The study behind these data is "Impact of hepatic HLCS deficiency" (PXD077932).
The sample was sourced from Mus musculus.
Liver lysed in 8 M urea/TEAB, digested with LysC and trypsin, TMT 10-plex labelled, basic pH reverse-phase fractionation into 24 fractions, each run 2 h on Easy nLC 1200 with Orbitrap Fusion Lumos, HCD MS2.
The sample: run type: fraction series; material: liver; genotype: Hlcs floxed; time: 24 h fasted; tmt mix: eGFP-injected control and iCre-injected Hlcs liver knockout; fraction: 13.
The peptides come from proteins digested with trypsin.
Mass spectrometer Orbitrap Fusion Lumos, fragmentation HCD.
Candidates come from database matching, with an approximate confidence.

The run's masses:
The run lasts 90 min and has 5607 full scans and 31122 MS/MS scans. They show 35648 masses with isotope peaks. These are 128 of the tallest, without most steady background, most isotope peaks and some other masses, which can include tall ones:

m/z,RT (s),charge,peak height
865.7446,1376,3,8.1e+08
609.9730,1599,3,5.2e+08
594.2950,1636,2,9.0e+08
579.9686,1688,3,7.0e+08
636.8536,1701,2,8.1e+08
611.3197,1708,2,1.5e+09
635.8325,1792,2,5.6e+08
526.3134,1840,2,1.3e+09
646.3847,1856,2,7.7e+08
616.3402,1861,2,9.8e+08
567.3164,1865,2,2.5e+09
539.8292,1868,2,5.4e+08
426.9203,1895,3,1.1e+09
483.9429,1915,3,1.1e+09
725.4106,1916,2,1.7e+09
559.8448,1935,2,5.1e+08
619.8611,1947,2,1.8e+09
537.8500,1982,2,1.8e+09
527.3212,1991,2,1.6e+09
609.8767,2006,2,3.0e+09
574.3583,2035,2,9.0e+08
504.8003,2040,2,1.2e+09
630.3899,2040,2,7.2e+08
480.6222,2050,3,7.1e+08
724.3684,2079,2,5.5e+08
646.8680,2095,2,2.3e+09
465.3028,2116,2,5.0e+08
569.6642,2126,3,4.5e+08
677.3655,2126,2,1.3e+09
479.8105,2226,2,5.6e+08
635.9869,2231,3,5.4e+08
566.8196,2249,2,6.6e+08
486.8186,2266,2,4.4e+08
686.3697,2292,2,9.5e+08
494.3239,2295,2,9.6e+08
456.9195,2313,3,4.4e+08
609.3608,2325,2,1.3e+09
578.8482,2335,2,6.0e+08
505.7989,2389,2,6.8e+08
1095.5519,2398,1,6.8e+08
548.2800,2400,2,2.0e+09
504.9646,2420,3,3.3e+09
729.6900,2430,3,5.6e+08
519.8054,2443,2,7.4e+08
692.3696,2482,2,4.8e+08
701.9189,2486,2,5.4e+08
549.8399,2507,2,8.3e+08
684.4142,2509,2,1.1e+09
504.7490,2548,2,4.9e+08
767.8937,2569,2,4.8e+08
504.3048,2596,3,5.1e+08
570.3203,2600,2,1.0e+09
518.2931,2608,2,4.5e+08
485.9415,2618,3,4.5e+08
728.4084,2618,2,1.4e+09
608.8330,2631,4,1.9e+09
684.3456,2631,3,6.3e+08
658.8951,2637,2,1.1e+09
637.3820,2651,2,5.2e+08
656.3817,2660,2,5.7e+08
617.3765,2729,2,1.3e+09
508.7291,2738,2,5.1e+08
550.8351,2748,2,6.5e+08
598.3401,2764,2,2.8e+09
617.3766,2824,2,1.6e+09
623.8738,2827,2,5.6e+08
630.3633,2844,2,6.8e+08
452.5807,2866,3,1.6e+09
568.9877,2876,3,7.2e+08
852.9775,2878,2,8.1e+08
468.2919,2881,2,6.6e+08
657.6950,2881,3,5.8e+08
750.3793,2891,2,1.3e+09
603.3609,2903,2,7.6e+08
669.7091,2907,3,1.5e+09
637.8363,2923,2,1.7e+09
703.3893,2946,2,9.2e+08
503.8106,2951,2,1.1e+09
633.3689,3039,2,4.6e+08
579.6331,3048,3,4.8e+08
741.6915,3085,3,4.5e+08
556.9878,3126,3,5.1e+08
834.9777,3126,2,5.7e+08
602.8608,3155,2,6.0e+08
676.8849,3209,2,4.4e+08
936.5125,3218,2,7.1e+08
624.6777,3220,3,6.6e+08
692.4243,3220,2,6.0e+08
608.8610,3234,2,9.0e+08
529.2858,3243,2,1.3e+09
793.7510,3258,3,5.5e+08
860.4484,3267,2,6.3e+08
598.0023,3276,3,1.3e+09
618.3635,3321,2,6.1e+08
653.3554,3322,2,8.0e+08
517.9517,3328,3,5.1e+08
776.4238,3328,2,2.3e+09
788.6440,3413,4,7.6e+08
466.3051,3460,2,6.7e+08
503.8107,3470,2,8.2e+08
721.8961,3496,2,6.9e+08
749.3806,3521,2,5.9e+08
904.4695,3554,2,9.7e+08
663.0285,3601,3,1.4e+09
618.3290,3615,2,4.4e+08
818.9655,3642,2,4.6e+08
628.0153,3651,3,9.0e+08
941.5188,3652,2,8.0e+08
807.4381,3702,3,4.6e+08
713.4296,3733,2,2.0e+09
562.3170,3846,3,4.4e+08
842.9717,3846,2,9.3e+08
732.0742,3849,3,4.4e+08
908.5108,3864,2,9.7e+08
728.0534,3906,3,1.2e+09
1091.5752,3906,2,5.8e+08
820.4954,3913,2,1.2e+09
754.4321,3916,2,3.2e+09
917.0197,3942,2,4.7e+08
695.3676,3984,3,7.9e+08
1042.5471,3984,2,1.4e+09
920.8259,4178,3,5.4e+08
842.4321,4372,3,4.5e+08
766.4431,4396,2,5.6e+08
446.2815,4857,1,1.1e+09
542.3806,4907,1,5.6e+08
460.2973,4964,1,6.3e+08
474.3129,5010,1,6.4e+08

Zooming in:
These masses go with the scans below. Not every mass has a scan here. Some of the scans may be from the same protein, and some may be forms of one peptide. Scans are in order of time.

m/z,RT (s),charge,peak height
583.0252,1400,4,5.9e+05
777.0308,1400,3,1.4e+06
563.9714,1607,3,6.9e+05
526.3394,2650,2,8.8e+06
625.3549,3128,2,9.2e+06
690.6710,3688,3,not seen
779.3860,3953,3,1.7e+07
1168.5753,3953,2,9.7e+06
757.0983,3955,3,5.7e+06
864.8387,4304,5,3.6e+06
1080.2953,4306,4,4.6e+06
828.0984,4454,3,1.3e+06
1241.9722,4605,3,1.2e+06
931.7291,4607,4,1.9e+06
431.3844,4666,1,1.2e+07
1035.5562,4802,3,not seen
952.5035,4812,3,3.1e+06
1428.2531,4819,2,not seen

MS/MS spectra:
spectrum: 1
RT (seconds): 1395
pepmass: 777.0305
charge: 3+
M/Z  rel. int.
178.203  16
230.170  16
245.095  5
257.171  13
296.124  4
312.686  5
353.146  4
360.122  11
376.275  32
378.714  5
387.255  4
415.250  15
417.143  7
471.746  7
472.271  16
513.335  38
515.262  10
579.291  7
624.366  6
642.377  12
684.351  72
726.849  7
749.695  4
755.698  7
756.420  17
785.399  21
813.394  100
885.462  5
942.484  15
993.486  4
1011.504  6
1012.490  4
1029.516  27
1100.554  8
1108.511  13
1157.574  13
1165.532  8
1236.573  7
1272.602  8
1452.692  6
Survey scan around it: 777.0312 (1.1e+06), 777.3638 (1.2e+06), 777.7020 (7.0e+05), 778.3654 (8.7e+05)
Top candidate: [TMT6plex]-GQGPDEPM[Oxidation]DGASGENEHK[TMT6plex] (prob. 0.99)
Protein: Inositol 1,4,5-trisphosphate-gated calcium channel ITPR1 (Itpr1, P11881)
Labelled peaks:
y1	376.275
y2	513.335
y2^2	257.171
y3	642.377
y4	756.420
y4^2	378.714
y5	885.462
y6	942.484
y6^2	471.746
y7	1029.516
y7^2	515.262
y8	1100.554
y9	1157.574
y9^2	579.291
y10	1272.602
b2	415.250
b3	472.271
b5	684.351
b6	813.394
y3-H2O	624.366
y3-H2O^2	312.686
y7-H2O	1011.504
y7-NH3	1012.490
y12-CH4SO	1452.692
b8-CH4SO	993.486
b9-CH4SO	1108.511
b10-CH4SO	1165.532
b11-CH4SO	1236.573
a2	387.255
a6	785.399
p-CH4SO^3	755.698
int. PM[Oxidation]	245.095
int. PM[Oxidation]D	360.122
int. PM[Oxidation]DG	417.143
cleaved tag	230.170

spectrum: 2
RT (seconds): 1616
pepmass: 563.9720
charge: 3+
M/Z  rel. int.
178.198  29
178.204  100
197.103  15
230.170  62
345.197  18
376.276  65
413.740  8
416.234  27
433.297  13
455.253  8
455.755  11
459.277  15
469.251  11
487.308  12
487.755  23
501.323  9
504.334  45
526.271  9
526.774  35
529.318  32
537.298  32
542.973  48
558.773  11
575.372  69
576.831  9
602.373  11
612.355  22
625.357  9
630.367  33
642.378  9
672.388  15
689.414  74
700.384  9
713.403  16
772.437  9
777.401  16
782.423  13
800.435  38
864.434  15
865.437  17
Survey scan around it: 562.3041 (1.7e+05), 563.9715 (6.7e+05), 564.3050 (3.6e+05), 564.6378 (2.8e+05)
Top candidate: [TMT6plex]-DALTM[Oxidation]SHNAQK[TMT6plex] (prob. 0.99)
Protein: Transmembrane protein 177 (Tmem177, Q8BPE4)
Labelled peaks:
y1	376.276
y2	504.334
y3	575.372
y4	689.414
y5^2	413.740
b1	345.197
b2	416.234
b3	529.318
b4	630.367
b5	777.401
b6	864.434
y2-NH3	487.308
y4-NH3	672.388
b4-H2O	612.355
b5-CH4SO	713.403
b6-CH4SO	800.435
a3	501.323
a4	602.373
cleaved tag	230.170

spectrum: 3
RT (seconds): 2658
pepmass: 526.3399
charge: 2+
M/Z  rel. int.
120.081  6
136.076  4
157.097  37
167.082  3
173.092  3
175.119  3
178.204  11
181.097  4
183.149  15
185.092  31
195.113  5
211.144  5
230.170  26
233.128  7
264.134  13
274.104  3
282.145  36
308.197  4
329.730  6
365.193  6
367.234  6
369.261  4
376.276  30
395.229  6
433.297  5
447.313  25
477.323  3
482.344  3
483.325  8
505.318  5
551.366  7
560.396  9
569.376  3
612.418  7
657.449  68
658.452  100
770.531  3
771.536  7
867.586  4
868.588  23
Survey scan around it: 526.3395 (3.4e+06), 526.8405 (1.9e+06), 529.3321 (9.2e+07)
Top candidate: no peptide assigned

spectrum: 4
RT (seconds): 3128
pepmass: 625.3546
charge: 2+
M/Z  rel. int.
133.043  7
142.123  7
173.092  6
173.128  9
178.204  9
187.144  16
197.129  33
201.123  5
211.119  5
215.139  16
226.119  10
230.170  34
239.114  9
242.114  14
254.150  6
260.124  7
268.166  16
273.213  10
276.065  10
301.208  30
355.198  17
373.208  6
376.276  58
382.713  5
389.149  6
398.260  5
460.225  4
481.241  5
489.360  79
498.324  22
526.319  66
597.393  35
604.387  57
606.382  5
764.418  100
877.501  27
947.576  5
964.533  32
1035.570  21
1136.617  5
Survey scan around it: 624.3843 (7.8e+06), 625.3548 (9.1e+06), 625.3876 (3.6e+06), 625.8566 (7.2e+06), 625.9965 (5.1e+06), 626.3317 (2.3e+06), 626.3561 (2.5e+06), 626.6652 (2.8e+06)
Top candidate: ITASLC[Carbamidomethyl]DLK[TMT6plex] (prob. 0.99)
Protein: Hydroxymethylglutaryl-CoA synthase, cytoplasmic (Hmgcs1, Q8JZK9)
Labelled peaks:
y1	376.276
y2	489.360
y3	604.387
y4	764.418
y4^2	382.713
y5	877.501
y6	964.533
y7	1035.570
y8	1136.617
b2	215.139
b4	373.208
b2-H2O	197.129
b3-H2O	268.166
b4-H2O	355.198
a2	187.144
int. TA	173.092
int. SL-CO	173.128
int. SL	201.123
int. TAS-H2O	242.114
int. TAS	260.124
int. C[Carbamidomethyl]D	276.065
int. LC[Carbamidomethyl]D	389.149
imm. C(cam)	133.043
cleaved tag	230.170

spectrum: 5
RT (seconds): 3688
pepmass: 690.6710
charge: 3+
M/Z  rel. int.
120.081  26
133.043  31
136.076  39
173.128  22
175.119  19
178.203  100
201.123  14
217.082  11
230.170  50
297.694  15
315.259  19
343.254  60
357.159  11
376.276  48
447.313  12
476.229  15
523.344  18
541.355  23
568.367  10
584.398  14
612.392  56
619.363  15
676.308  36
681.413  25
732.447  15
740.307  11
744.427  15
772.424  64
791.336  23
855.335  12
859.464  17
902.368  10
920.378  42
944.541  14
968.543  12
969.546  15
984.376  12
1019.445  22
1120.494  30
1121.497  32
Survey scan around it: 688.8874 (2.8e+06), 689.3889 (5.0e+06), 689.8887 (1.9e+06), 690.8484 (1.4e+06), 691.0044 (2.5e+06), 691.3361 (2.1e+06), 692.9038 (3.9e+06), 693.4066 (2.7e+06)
Top candidate: [TMT6plex]-IPTAC[Carbamidomethyl]ITVEDAEM[Oxidation]MSR via the M+1 peak (prob. 0.55); else [TMT6plex]-IPTAC[Carbamidomethyl]ITVEDAEMM[Oxidation]SR via the M+1 peak (prob. 0.45)
Localization is not certain.
Protein: Carboxypeptidase Q (Cpq, Q9WVJ3)
Labelled peaks under the best match:
y1	175.119
y6	740.307
y7	855.335
y8	984.376
b1	343.254
b3	541.355
b4	612.392
b5	772.424
y4-CH4SO	476.229
y6-CH4SO	676.308
y7-CH4SO	791.336
y8-CH4SO	920.378
y9-CH4SO	1019.445
y10-CH4SO	1120.494
b3-H2O	523.344
b7-H2O	968.543
a1	315.259
a4	584.398
a5	744.427
imm. C(cam)	133.043
cleaved tag	230.170
b7-H2O M+1	969.546
y10-CH4SO M+1	1121.497

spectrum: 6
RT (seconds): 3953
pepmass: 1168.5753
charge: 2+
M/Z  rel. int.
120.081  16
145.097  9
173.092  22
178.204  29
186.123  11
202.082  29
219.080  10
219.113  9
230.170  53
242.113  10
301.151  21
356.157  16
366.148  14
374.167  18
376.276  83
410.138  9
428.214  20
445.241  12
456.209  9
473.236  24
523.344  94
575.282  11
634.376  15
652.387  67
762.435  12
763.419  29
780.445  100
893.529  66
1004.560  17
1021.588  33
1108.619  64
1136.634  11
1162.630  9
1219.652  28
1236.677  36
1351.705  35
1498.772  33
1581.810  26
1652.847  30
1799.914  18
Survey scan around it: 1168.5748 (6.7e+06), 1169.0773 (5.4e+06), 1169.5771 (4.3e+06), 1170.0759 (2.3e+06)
Top candidate: ATSNVFAM[Oxidation]FDQSQIQEFK[TMT6plex] (prob. 0.99)
Protein: Myosin regulatory light chain 12B (Myl12b, Q3THE2) (or a close relative)
Labelled peaks:
y1	376.276
y2	523.344
y3	652.387
y4	780.445
y5	893.529
y6	1021.588
y7	1108.619
y8	1236.677
y9	1351.705
y10	1498.772
b2	173.092
b4	374.167
b5	473.236
y3-H2O	634.376
y4-H2O	762.435
y4-NH3	763.419
y6-NH3	1004.560
y8-NH3	1219.652
y11-CH4SO	1581.810
y12-CH4SO	1652.847
y13-CH4SO	1799.914
b3-H2O	242.113
b4-H2O	356.157
b5-NH3	456.209
a2	145.097
a5	445.241
int. SN	202.082
int. AM[Oxidation]	219.080
int. FA	219.113
int. SNV	301.151
int. FAM[Oxidation]	366.148
int. M[Oxidation]FD	410.138
imm. F	120.081
cleaved tag	230.170

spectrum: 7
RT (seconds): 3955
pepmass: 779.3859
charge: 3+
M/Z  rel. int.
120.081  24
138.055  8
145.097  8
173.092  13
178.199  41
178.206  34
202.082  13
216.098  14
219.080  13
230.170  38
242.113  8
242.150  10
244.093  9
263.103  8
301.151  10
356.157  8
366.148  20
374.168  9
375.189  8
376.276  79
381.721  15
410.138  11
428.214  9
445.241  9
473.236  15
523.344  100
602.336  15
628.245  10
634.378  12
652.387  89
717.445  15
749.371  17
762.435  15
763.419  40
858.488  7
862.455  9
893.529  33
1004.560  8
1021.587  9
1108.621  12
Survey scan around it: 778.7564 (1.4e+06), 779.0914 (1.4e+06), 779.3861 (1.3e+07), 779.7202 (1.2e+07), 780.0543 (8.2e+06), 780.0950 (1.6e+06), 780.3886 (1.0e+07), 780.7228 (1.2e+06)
The same neutral mass as scan 6, at another charge and at about the same time. The peaks in common include scan 6's b4, b5, y1, y2, y3, y5, y6 and y7.
Top candidate: ATSNVFAM[Oxidation]FDQSQIQEFK[TMT6plex] (prob. 0.99)
Protein: Myosin regulatory light chain 12B (Myl12b, Q3THE2) (or a close relative)
Labelled peaks:
y1	376.276
y2	523.344
y3	652.387
y5	893.529
y6	1021.587
y7	1108.621
b2	173.092
b4	374.168
b5	473.236
y3-H2O	634.378
y4-H2O	762.435
y4-NH3	763.419
y4-H2O^2	381.721
y6-NH3	1004.560
b3-H2O	242.113
b4-H2O	356.157
a2	145.097
a5	445.241
int. SN	202.082
int. QS	216.098
int. AM[Oxidation]	219.080
int. QI	242.150
int. DQ	244.093
int. FD	263.103
int. SNV	301.151
int. FAM[Oxidation]	366.148
int. M[Oxidation]FD	410.138
imm. F	120.081
cleaved tag	230.170

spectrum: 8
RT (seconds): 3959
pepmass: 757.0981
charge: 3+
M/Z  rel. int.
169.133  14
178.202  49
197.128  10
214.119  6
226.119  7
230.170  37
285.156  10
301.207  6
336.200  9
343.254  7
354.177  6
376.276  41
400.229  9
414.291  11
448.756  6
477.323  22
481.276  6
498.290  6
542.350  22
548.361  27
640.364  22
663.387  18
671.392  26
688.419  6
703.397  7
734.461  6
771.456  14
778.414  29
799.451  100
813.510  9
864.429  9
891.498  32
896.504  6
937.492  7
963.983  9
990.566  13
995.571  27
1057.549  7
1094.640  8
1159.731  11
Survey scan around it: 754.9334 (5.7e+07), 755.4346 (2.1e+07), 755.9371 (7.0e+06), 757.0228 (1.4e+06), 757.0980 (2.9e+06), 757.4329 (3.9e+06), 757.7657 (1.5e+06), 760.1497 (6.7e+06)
Top candidate: [TMT6plex]-ALQEQPVVNAVIDDATK[TMT6plex] (prob. 0.99)
Protein: Dihydrolipoyllysine-residue succinyltransferase component of 2-oxoglutarate dehydrogenase complex, mitochondrial (Dlst, Q9D2G2)
Labelled peaks:
y1	376.276
y2	477.323
y3	548.361
y4	663.387
y5	778.414
y6	891.498
y7	990.566
b1	301.207
b2	414.291
b3	542.350
b4	671.392
b5	799.451
b6	896.504
b7	995.571
b8	1094.640
a5	771.456
int. PV-CO	169.133
int. PV	197.128
int. VN	214.119
int. QP	226.119
int. VNA	285.156
int. PVVNA	481.276
cleaved tag	230.170

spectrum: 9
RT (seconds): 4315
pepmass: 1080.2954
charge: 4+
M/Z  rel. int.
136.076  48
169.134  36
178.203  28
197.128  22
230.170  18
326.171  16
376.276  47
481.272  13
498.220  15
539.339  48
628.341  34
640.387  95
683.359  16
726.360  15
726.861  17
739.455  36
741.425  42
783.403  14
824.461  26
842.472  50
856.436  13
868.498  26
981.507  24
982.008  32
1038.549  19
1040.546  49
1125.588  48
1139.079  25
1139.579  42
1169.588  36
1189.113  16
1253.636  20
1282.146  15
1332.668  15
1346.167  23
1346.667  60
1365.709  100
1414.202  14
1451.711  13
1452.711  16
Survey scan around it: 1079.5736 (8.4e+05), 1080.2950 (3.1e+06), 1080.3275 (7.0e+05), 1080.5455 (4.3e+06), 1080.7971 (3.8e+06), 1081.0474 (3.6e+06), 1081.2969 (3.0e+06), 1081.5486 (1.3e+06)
Top candidate: [TMT6plex]-GHGFITPADGGPDIFLHISDVEGEYVPVEGDEVTYK[TMT6plex] (prob. 0.99)
Protein: Calcium-regulated heat stable protein 1 (Carhsp1, Q9CR86)
Labelled peaks:
y1	376.276
y2	539.339
y3	640.387
y4	739.455
y5	868.498
y7	1040.546
y8	1169.588
y10	1365.709
y10^2	683.359
b3	481.272
b4	628.341
b5	741.425
b6	842.472
b9	1125.588
b13	1451.711
b13^2	726.360
b15^2	856.436
b17^2	981.507
b20^2	1139.079
b24^2	1346.167
b6-H2O	824.461
int. VP-CO	169.134
int. VP	197.128
int. PDI	326.171
int. PVEGD	498.220
imm. Y	136.076
cleaved tag	230.170
b13^2 M+1	726.861
b17^2 M+1	982.008
b20^2 M+1	1139.579
b24^2 M+1	1346.667
b13 M+1	1452.711

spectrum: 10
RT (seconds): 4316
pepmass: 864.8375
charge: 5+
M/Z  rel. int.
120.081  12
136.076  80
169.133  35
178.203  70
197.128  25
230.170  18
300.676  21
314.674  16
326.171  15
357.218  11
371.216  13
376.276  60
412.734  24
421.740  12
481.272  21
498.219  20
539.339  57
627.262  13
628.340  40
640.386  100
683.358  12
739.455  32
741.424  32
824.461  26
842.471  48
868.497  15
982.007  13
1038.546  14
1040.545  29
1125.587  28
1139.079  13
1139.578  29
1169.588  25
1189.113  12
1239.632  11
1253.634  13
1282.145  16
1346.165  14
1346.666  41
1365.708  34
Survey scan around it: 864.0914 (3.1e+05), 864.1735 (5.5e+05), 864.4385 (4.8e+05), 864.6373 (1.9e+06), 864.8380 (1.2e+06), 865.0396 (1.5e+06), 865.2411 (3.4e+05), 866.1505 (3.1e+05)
Top candidate: [TMT6plex]-GHGFITPADGGPDIFLHISDVEGEYVPVEGDEVTYK[TMT6plex] via the M+2 peak (prob. 0.90)
Protein: Calcium-regulated heat stable protein 1 (Carhsp1, Q9CR86)
Labelled peaks:
y1	376.276
y2	539.339
y3	640.386
y4	739.455
y5	868.497
y7	1040.545
y8	1169.588
y10	1365.708
y10^2	683.358
b3	481.272
b4	628.340
b4^2	314.674
b5	741.424
b5^2	371.216
b6	842.471
b6^2	421.740
b9	1125.587
b11	1239.632
b20^2	1139.079
b24^2	1346.165
b6-H2O	824.461
b6-H2O^2	412.734
int. VP-CO	169.133
int. VP	197.128
int. PDI	326.171
int. PVEGD	498.219
int. PVEGDE	627.262
imm. F	120.081
imm. Y	136.076
cleaved tag	230.170
b20^2 M+1	1139.578
b24^2 M+1	1346.666

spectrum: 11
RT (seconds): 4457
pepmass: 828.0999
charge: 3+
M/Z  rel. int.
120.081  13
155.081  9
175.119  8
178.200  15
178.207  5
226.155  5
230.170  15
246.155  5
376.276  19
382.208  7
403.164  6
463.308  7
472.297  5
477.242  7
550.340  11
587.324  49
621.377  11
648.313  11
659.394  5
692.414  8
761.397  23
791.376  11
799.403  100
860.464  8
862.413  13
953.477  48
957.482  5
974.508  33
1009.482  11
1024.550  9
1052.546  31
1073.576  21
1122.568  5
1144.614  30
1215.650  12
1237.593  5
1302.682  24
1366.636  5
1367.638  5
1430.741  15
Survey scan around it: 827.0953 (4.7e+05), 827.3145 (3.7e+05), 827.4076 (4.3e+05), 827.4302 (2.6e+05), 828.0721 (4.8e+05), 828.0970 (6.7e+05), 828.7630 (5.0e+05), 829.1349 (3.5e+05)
Top candidate: [TMT6plex]-LEDPDPGVQSAAVNVIC[Carbamidomethyl]ELAR (prob. 0.99)
Protein: AP-3 complex subunit delta-1 (Ap3d1, O54774)
Labelled peaks:
y1	175.119
y2	246.155
y5	648.313
y6	761.397
y7	860.464
y8	974.508
y9	1073.576
y10	1144.614
y11	1215.650
y12	1302.682
y13	1430.741
b2	472.297
b3	587.324
b5	799.403
b7	953.477
b8	1052.546
y8-NH3	957.482
a8	1024.550
int. PG	155.081
int. PGVQ	382.208
int. IC[Carbamidomethyl]E	403.164
cleaved tag	230.170
Another precursor seems to contribute: [TMT6plex]-GPEYDAFLDEFM[Oxidation]EAASSK[TMT6plex], charge 3, m/z 827.74; its peaks: y1 376.276, y2 463.308, y3 550.340, y4 621.377, y5 692.414, b5 791.376, b6 862.413, b7 1009.482, b8 1122.568, b9 1237.593, b10 1366.636

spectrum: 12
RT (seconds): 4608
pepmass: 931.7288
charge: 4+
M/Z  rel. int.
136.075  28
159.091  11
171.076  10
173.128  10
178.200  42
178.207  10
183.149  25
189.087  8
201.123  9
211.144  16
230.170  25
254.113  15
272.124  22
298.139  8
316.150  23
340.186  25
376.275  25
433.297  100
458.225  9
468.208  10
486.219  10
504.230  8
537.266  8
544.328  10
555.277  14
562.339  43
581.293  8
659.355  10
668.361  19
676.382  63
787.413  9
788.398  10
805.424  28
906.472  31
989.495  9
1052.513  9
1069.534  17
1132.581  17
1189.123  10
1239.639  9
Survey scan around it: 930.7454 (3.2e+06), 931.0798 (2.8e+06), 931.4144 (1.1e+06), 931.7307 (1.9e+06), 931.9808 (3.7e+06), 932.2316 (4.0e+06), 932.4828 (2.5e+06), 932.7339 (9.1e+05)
Top candidate: TSTVDLPIESQLLWQLDREM[Oxidation]LGLYTENEGK[TMT6plex] (prob. 0.85); else something else (prob. 0.15)
Protein: Heat shock 70 kDa protein 4 (Hspa4, Q571M2)
Labelled peaks:
y1	376.275
y2	433.297
y3	562.339
y4	676.382
y5	805.424
y6	906.472
y7	1069.534
y9	1239.639
b2	189.087
b5	504.230
y3-H2O	544.328
y4-NH3	659.355
y5-H2O	787.413
y5-NH3	788.398
y7-NH3	1052.513
b2-H2O	171.076
b3-H2O	272.124
b5-H2O	486.219
int. TV-CO	173.128
int. LP-CO	183.149
int. TV	201.123
int. LP	211.144
int. TVD-H2O	298.139
int. TVD	316.150
int. PIE	340.186
int. IESQ	458.225
int. PIESQ	555.277
int. PIESQL	668.361
imm. Y	136.075
imm. W	159.091
cleaved tag	230.170

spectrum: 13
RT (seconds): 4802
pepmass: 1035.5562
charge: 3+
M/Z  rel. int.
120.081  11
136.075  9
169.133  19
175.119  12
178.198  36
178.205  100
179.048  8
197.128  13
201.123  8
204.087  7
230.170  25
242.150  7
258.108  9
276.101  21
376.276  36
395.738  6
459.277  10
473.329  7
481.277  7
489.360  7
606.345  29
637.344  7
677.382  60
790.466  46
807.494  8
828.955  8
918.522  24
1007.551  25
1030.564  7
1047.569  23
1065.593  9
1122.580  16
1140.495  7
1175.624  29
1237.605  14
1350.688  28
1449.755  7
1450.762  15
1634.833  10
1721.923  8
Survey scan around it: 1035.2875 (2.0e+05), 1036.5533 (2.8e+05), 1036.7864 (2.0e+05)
Top candidate: [TMT6plex]-ASAFALQEQPVVNAVIDDATK[Acetyl]EVVYR (prob. 0.75); else something else (prob. 0.25)
Protein: Dihydrolipoyllysine-residue succinyltransferase component of 2-oxoglutarate dehydrogenase complex, mitochondrial (Dlst, Q9D2G2), if the peptide is right
Labelled peaks:
y1	175.119
y8	1007.551
y9	1122.580
y10	1237.605
y11	1350.688
y12	1449.755
y14	1634.833
b3	459.277
b4	606.345
b5	677.382
b6	790.466
b7	918.522
b8	1047.569
b9	1175.624
int. PV-CO	169.133
int. PV	197.128
int. LQ	242.150
int. QE	258.108
int. PVVNA	481.277
imm. F	120.081
imm. Y	136.075
cleaved tag	230.170

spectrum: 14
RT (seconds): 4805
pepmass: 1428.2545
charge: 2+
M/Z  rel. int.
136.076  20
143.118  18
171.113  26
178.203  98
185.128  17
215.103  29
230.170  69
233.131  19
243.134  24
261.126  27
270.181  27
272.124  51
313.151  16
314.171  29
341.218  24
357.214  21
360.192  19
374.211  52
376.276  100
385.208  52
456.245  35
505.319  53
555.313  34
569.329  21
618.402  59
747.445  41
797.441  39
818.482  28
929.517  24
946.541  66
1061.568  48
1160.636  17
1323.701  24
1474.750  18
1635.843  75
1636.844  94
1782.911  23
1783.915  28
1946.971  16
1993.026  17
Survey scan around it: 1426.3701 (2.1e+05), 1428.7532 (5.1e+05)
Top candidate: DVGIVALEIYFPSQYVDQAELEK[TMT6plex] (prob. 0.98)
Protein: Hydroxymethylglutaryl-CoA synthase, cytoplasmic (Hmgcs1, Q8JZK9)
Labelled peaks:
y1	376.276
y2	505.319
y3	618.402
y4	747.445
y5	818.482
y6	946.541
y7	1061.568
y8	1160.636
y9	1323.701
y12	1635.843
y13	1782.911
b2	215.103
b3	272.124
b4	385.208
b6	555.313
b8	797.441
y6-NH3	929.517
a4	357.214
int. GI-CO	143.118
int. GI	171.113
int. AL	185.128
int. LE	243.134
int. VGI	270.181
int. PSQ	313.151
int. ALE	314.171
int. GIVA	341.218
imm. Y	136.076
cleaved tag	230.170
y12 M+1	1636.844
y13 M+1	1783.915

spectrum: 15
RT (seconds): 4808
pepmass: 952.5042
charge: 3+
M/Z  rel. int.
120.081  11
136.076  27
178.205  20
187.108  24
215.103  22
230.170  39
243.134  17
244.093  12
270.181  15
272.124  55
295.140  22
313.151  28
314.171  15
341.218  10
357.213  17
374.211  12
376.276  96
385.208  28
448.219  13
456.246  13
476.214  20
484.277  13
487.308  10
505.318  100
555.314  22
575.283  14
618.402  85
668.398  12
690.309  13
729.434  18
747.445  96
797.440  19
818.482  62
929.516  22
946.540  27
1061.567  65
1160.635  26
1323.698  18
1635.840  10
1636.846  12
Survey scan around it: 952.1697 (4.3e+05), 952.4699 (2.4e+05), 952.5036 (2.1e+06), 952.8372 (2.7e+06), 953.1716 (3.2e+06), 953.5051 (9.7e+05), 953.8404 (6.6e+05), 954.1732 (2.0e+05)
Same neutral mass as scan 14, in a different charge state and at about the same time. Shared peaks include scan 14's y3, y4, y5, y6, y7, y8, y9 and y12.
Top candidate: DVGIVALEIYFPSQYVDQAELEK[TMT6plex] (prob. 0.99)
Protein: Hydroxymethylglutaryl-CoA synthase, cytoplasmic (Hmgcs1, Q8JZK9)
Labelled peaks:
y1	376.276
y2	505.318
y3	618.402
y4	747.445
y5	818.482
y6	946.540
y7	1061.567
y8	1160.635
y9	1323.698
y12	1635.840
b2	215.103
b3	272.124
b4	385.208
b5	484.277
b6	555.314
b7	668.398
b8	797.440
y2-H2O	487.308
y4-H2O	729.434
y6-NH3	929.516
a2	187.108
a4	357.213
int. LE	243.134
int. DQ	244.093
int. VGI	270.181
int. PSQ-H2O	295.140
int. PSQ	313.151
int. ALE	314.171
int. GIVA	341.218
int. PSQY	476.214
int. PSQYV	575.283
int. PSQYVD	690.309
imm. F	120.081
imm. Y	136.076
cleaved tag	230.170
y12 M+1	1636.846

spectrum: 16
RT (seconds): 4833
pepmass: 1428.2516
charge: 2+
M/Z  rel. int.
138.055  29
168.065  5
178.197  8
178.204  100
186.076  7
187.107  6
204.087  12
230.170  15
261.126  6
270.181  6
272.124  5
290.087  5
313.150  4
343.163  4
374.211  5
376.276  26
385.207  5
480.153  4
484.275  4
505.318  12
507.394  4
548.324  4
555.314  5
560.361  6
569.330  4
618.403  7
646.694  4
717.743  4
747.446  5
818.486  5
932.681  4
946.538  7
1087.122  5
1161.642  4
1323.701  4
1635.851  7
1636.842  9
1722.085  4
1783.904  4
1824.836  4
The same neutral mass as scan 15, at another charge and at about the same time. The peaks in common include that scan's y1, y2, y3, y4, y5, y6, y9 and y12.
Top candidate: DVGIVALEIYFPSQYVDQAELEK[TMT6plex] (prob. 0.99)
Protein: Hydroxymethylglutaryl-CoA synthase, cytoplasmic (Hmgcs1, Q8JZK9)
Labelled peaks:
y1	376.276
y2	505.318
y3	618.403
y4	747.446
y5	818.486
y6	946.538
y9	1323.701
y12	1635.851
b3	272.124
b4	385.207
b5	484.275
b6	555.314
a2	187.107
int. VGI	270.181
int. PSQ	313.150
int. VDQ	343.163
cleaved tag	230.170
y12 M+1	1636.842

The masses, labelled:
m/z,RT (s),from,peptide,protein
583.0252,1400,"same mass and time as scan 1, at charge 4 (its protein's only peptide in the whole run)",[TMT6plex]-GQGPDEPM[Oxidation]DGASGENEHK[TMT6plex],Itpr1 (rests on one peptide)
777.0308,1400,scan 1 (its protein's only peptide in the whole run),[TMT6plex]-GQGPDEPM[Oxidation]DGASGENEHK[TMT6plex],Itpr1 (rests on one peptide)
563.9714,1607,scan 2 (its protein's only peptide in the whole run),[TMT6plex]-DALTM[Oxidation]SHNAQK[TMT6plex],Tmem177 (rests on one peptide)
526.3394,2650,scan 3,unknown,-
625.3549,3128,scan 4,ITASLC[Carbamidomethyl]DLK[TMT6plex],Hmgcs1
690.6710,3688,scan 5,[TMT6plex]-IPTAC[Carbamidomethyl]ITVEDAEM[Oxidation]MSR via the M+1 peak (site uncertain),Cpq
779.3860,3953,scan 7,ATSNVFAM[Oxidation]FDQSQIQEFK[TMT6plex],Myl12b (or a close relative)
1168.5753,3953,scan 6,ATSNVFAM[Oxidation]FDQSQIQEFK[TMT6plex],Myl12b (or a close relative)
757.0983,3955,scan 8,[TMT6plex]-ALQEQPVVNAVIDDATK[TMT6plex],Dlst
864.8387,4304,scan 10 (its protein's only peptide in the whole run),[TMT6plex]-GHGFITPADGGPDIFLHISDVEGEYVPVEGDEVTYK[TMT6plex] via the M+2 peak,Carhsp1 (rests on one peptide)
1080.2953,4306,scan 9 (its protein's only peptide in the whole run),[TMT6plex]-GHGFITPADGGPDIFLHISDVEGEYVPVEGDEVTYK[TMT6plex],Carhsp1 (rests on one peptide)
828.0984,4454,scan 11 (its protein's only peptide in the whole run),[TMT6plex]-LEDPDPGVQSAAVNVIC[Carbamidomethyl]ELAR,Ap3d1 (rests on one peptide)
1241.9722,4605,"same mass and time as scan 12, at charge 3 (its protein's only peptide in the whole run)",TSTVDLPIESQLLWQLDREM[Oxidation]LGLYTENEGK[TMT6plex],Hspa4 (rests on one peptide)
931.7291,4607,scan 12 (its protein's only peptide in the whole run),TSTVDLPIESQLLWQLDREM[Oxidation]LGLYTENEGK[TMT6plex],Hspa4 (rests on one peptide)
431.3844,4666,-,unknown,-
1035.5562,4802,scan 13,[TMT6plex]-ASAFALQEQPVVNAVIDDATK[Acetyl]EVVYR (uncertain),"Dlst, if the peptide is right"
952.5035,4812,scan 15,DVGIVALEIYFPSQYVDQAELEK[TMT6plex],Hmgcs1
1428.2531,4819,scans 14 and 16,DVGIVALEIYFPSQYVDQAELEK[TMT6plex],Hmgcs1

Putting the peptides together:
- Scans 4, 14, 15 and 16: 2 peptides of Hydroxymethylglutaryl-CoA synthase, cytoplasmic (Hmgcs1, Q8JZK9). These scans cover residues 16-38 and 401-409 of its 520 residues.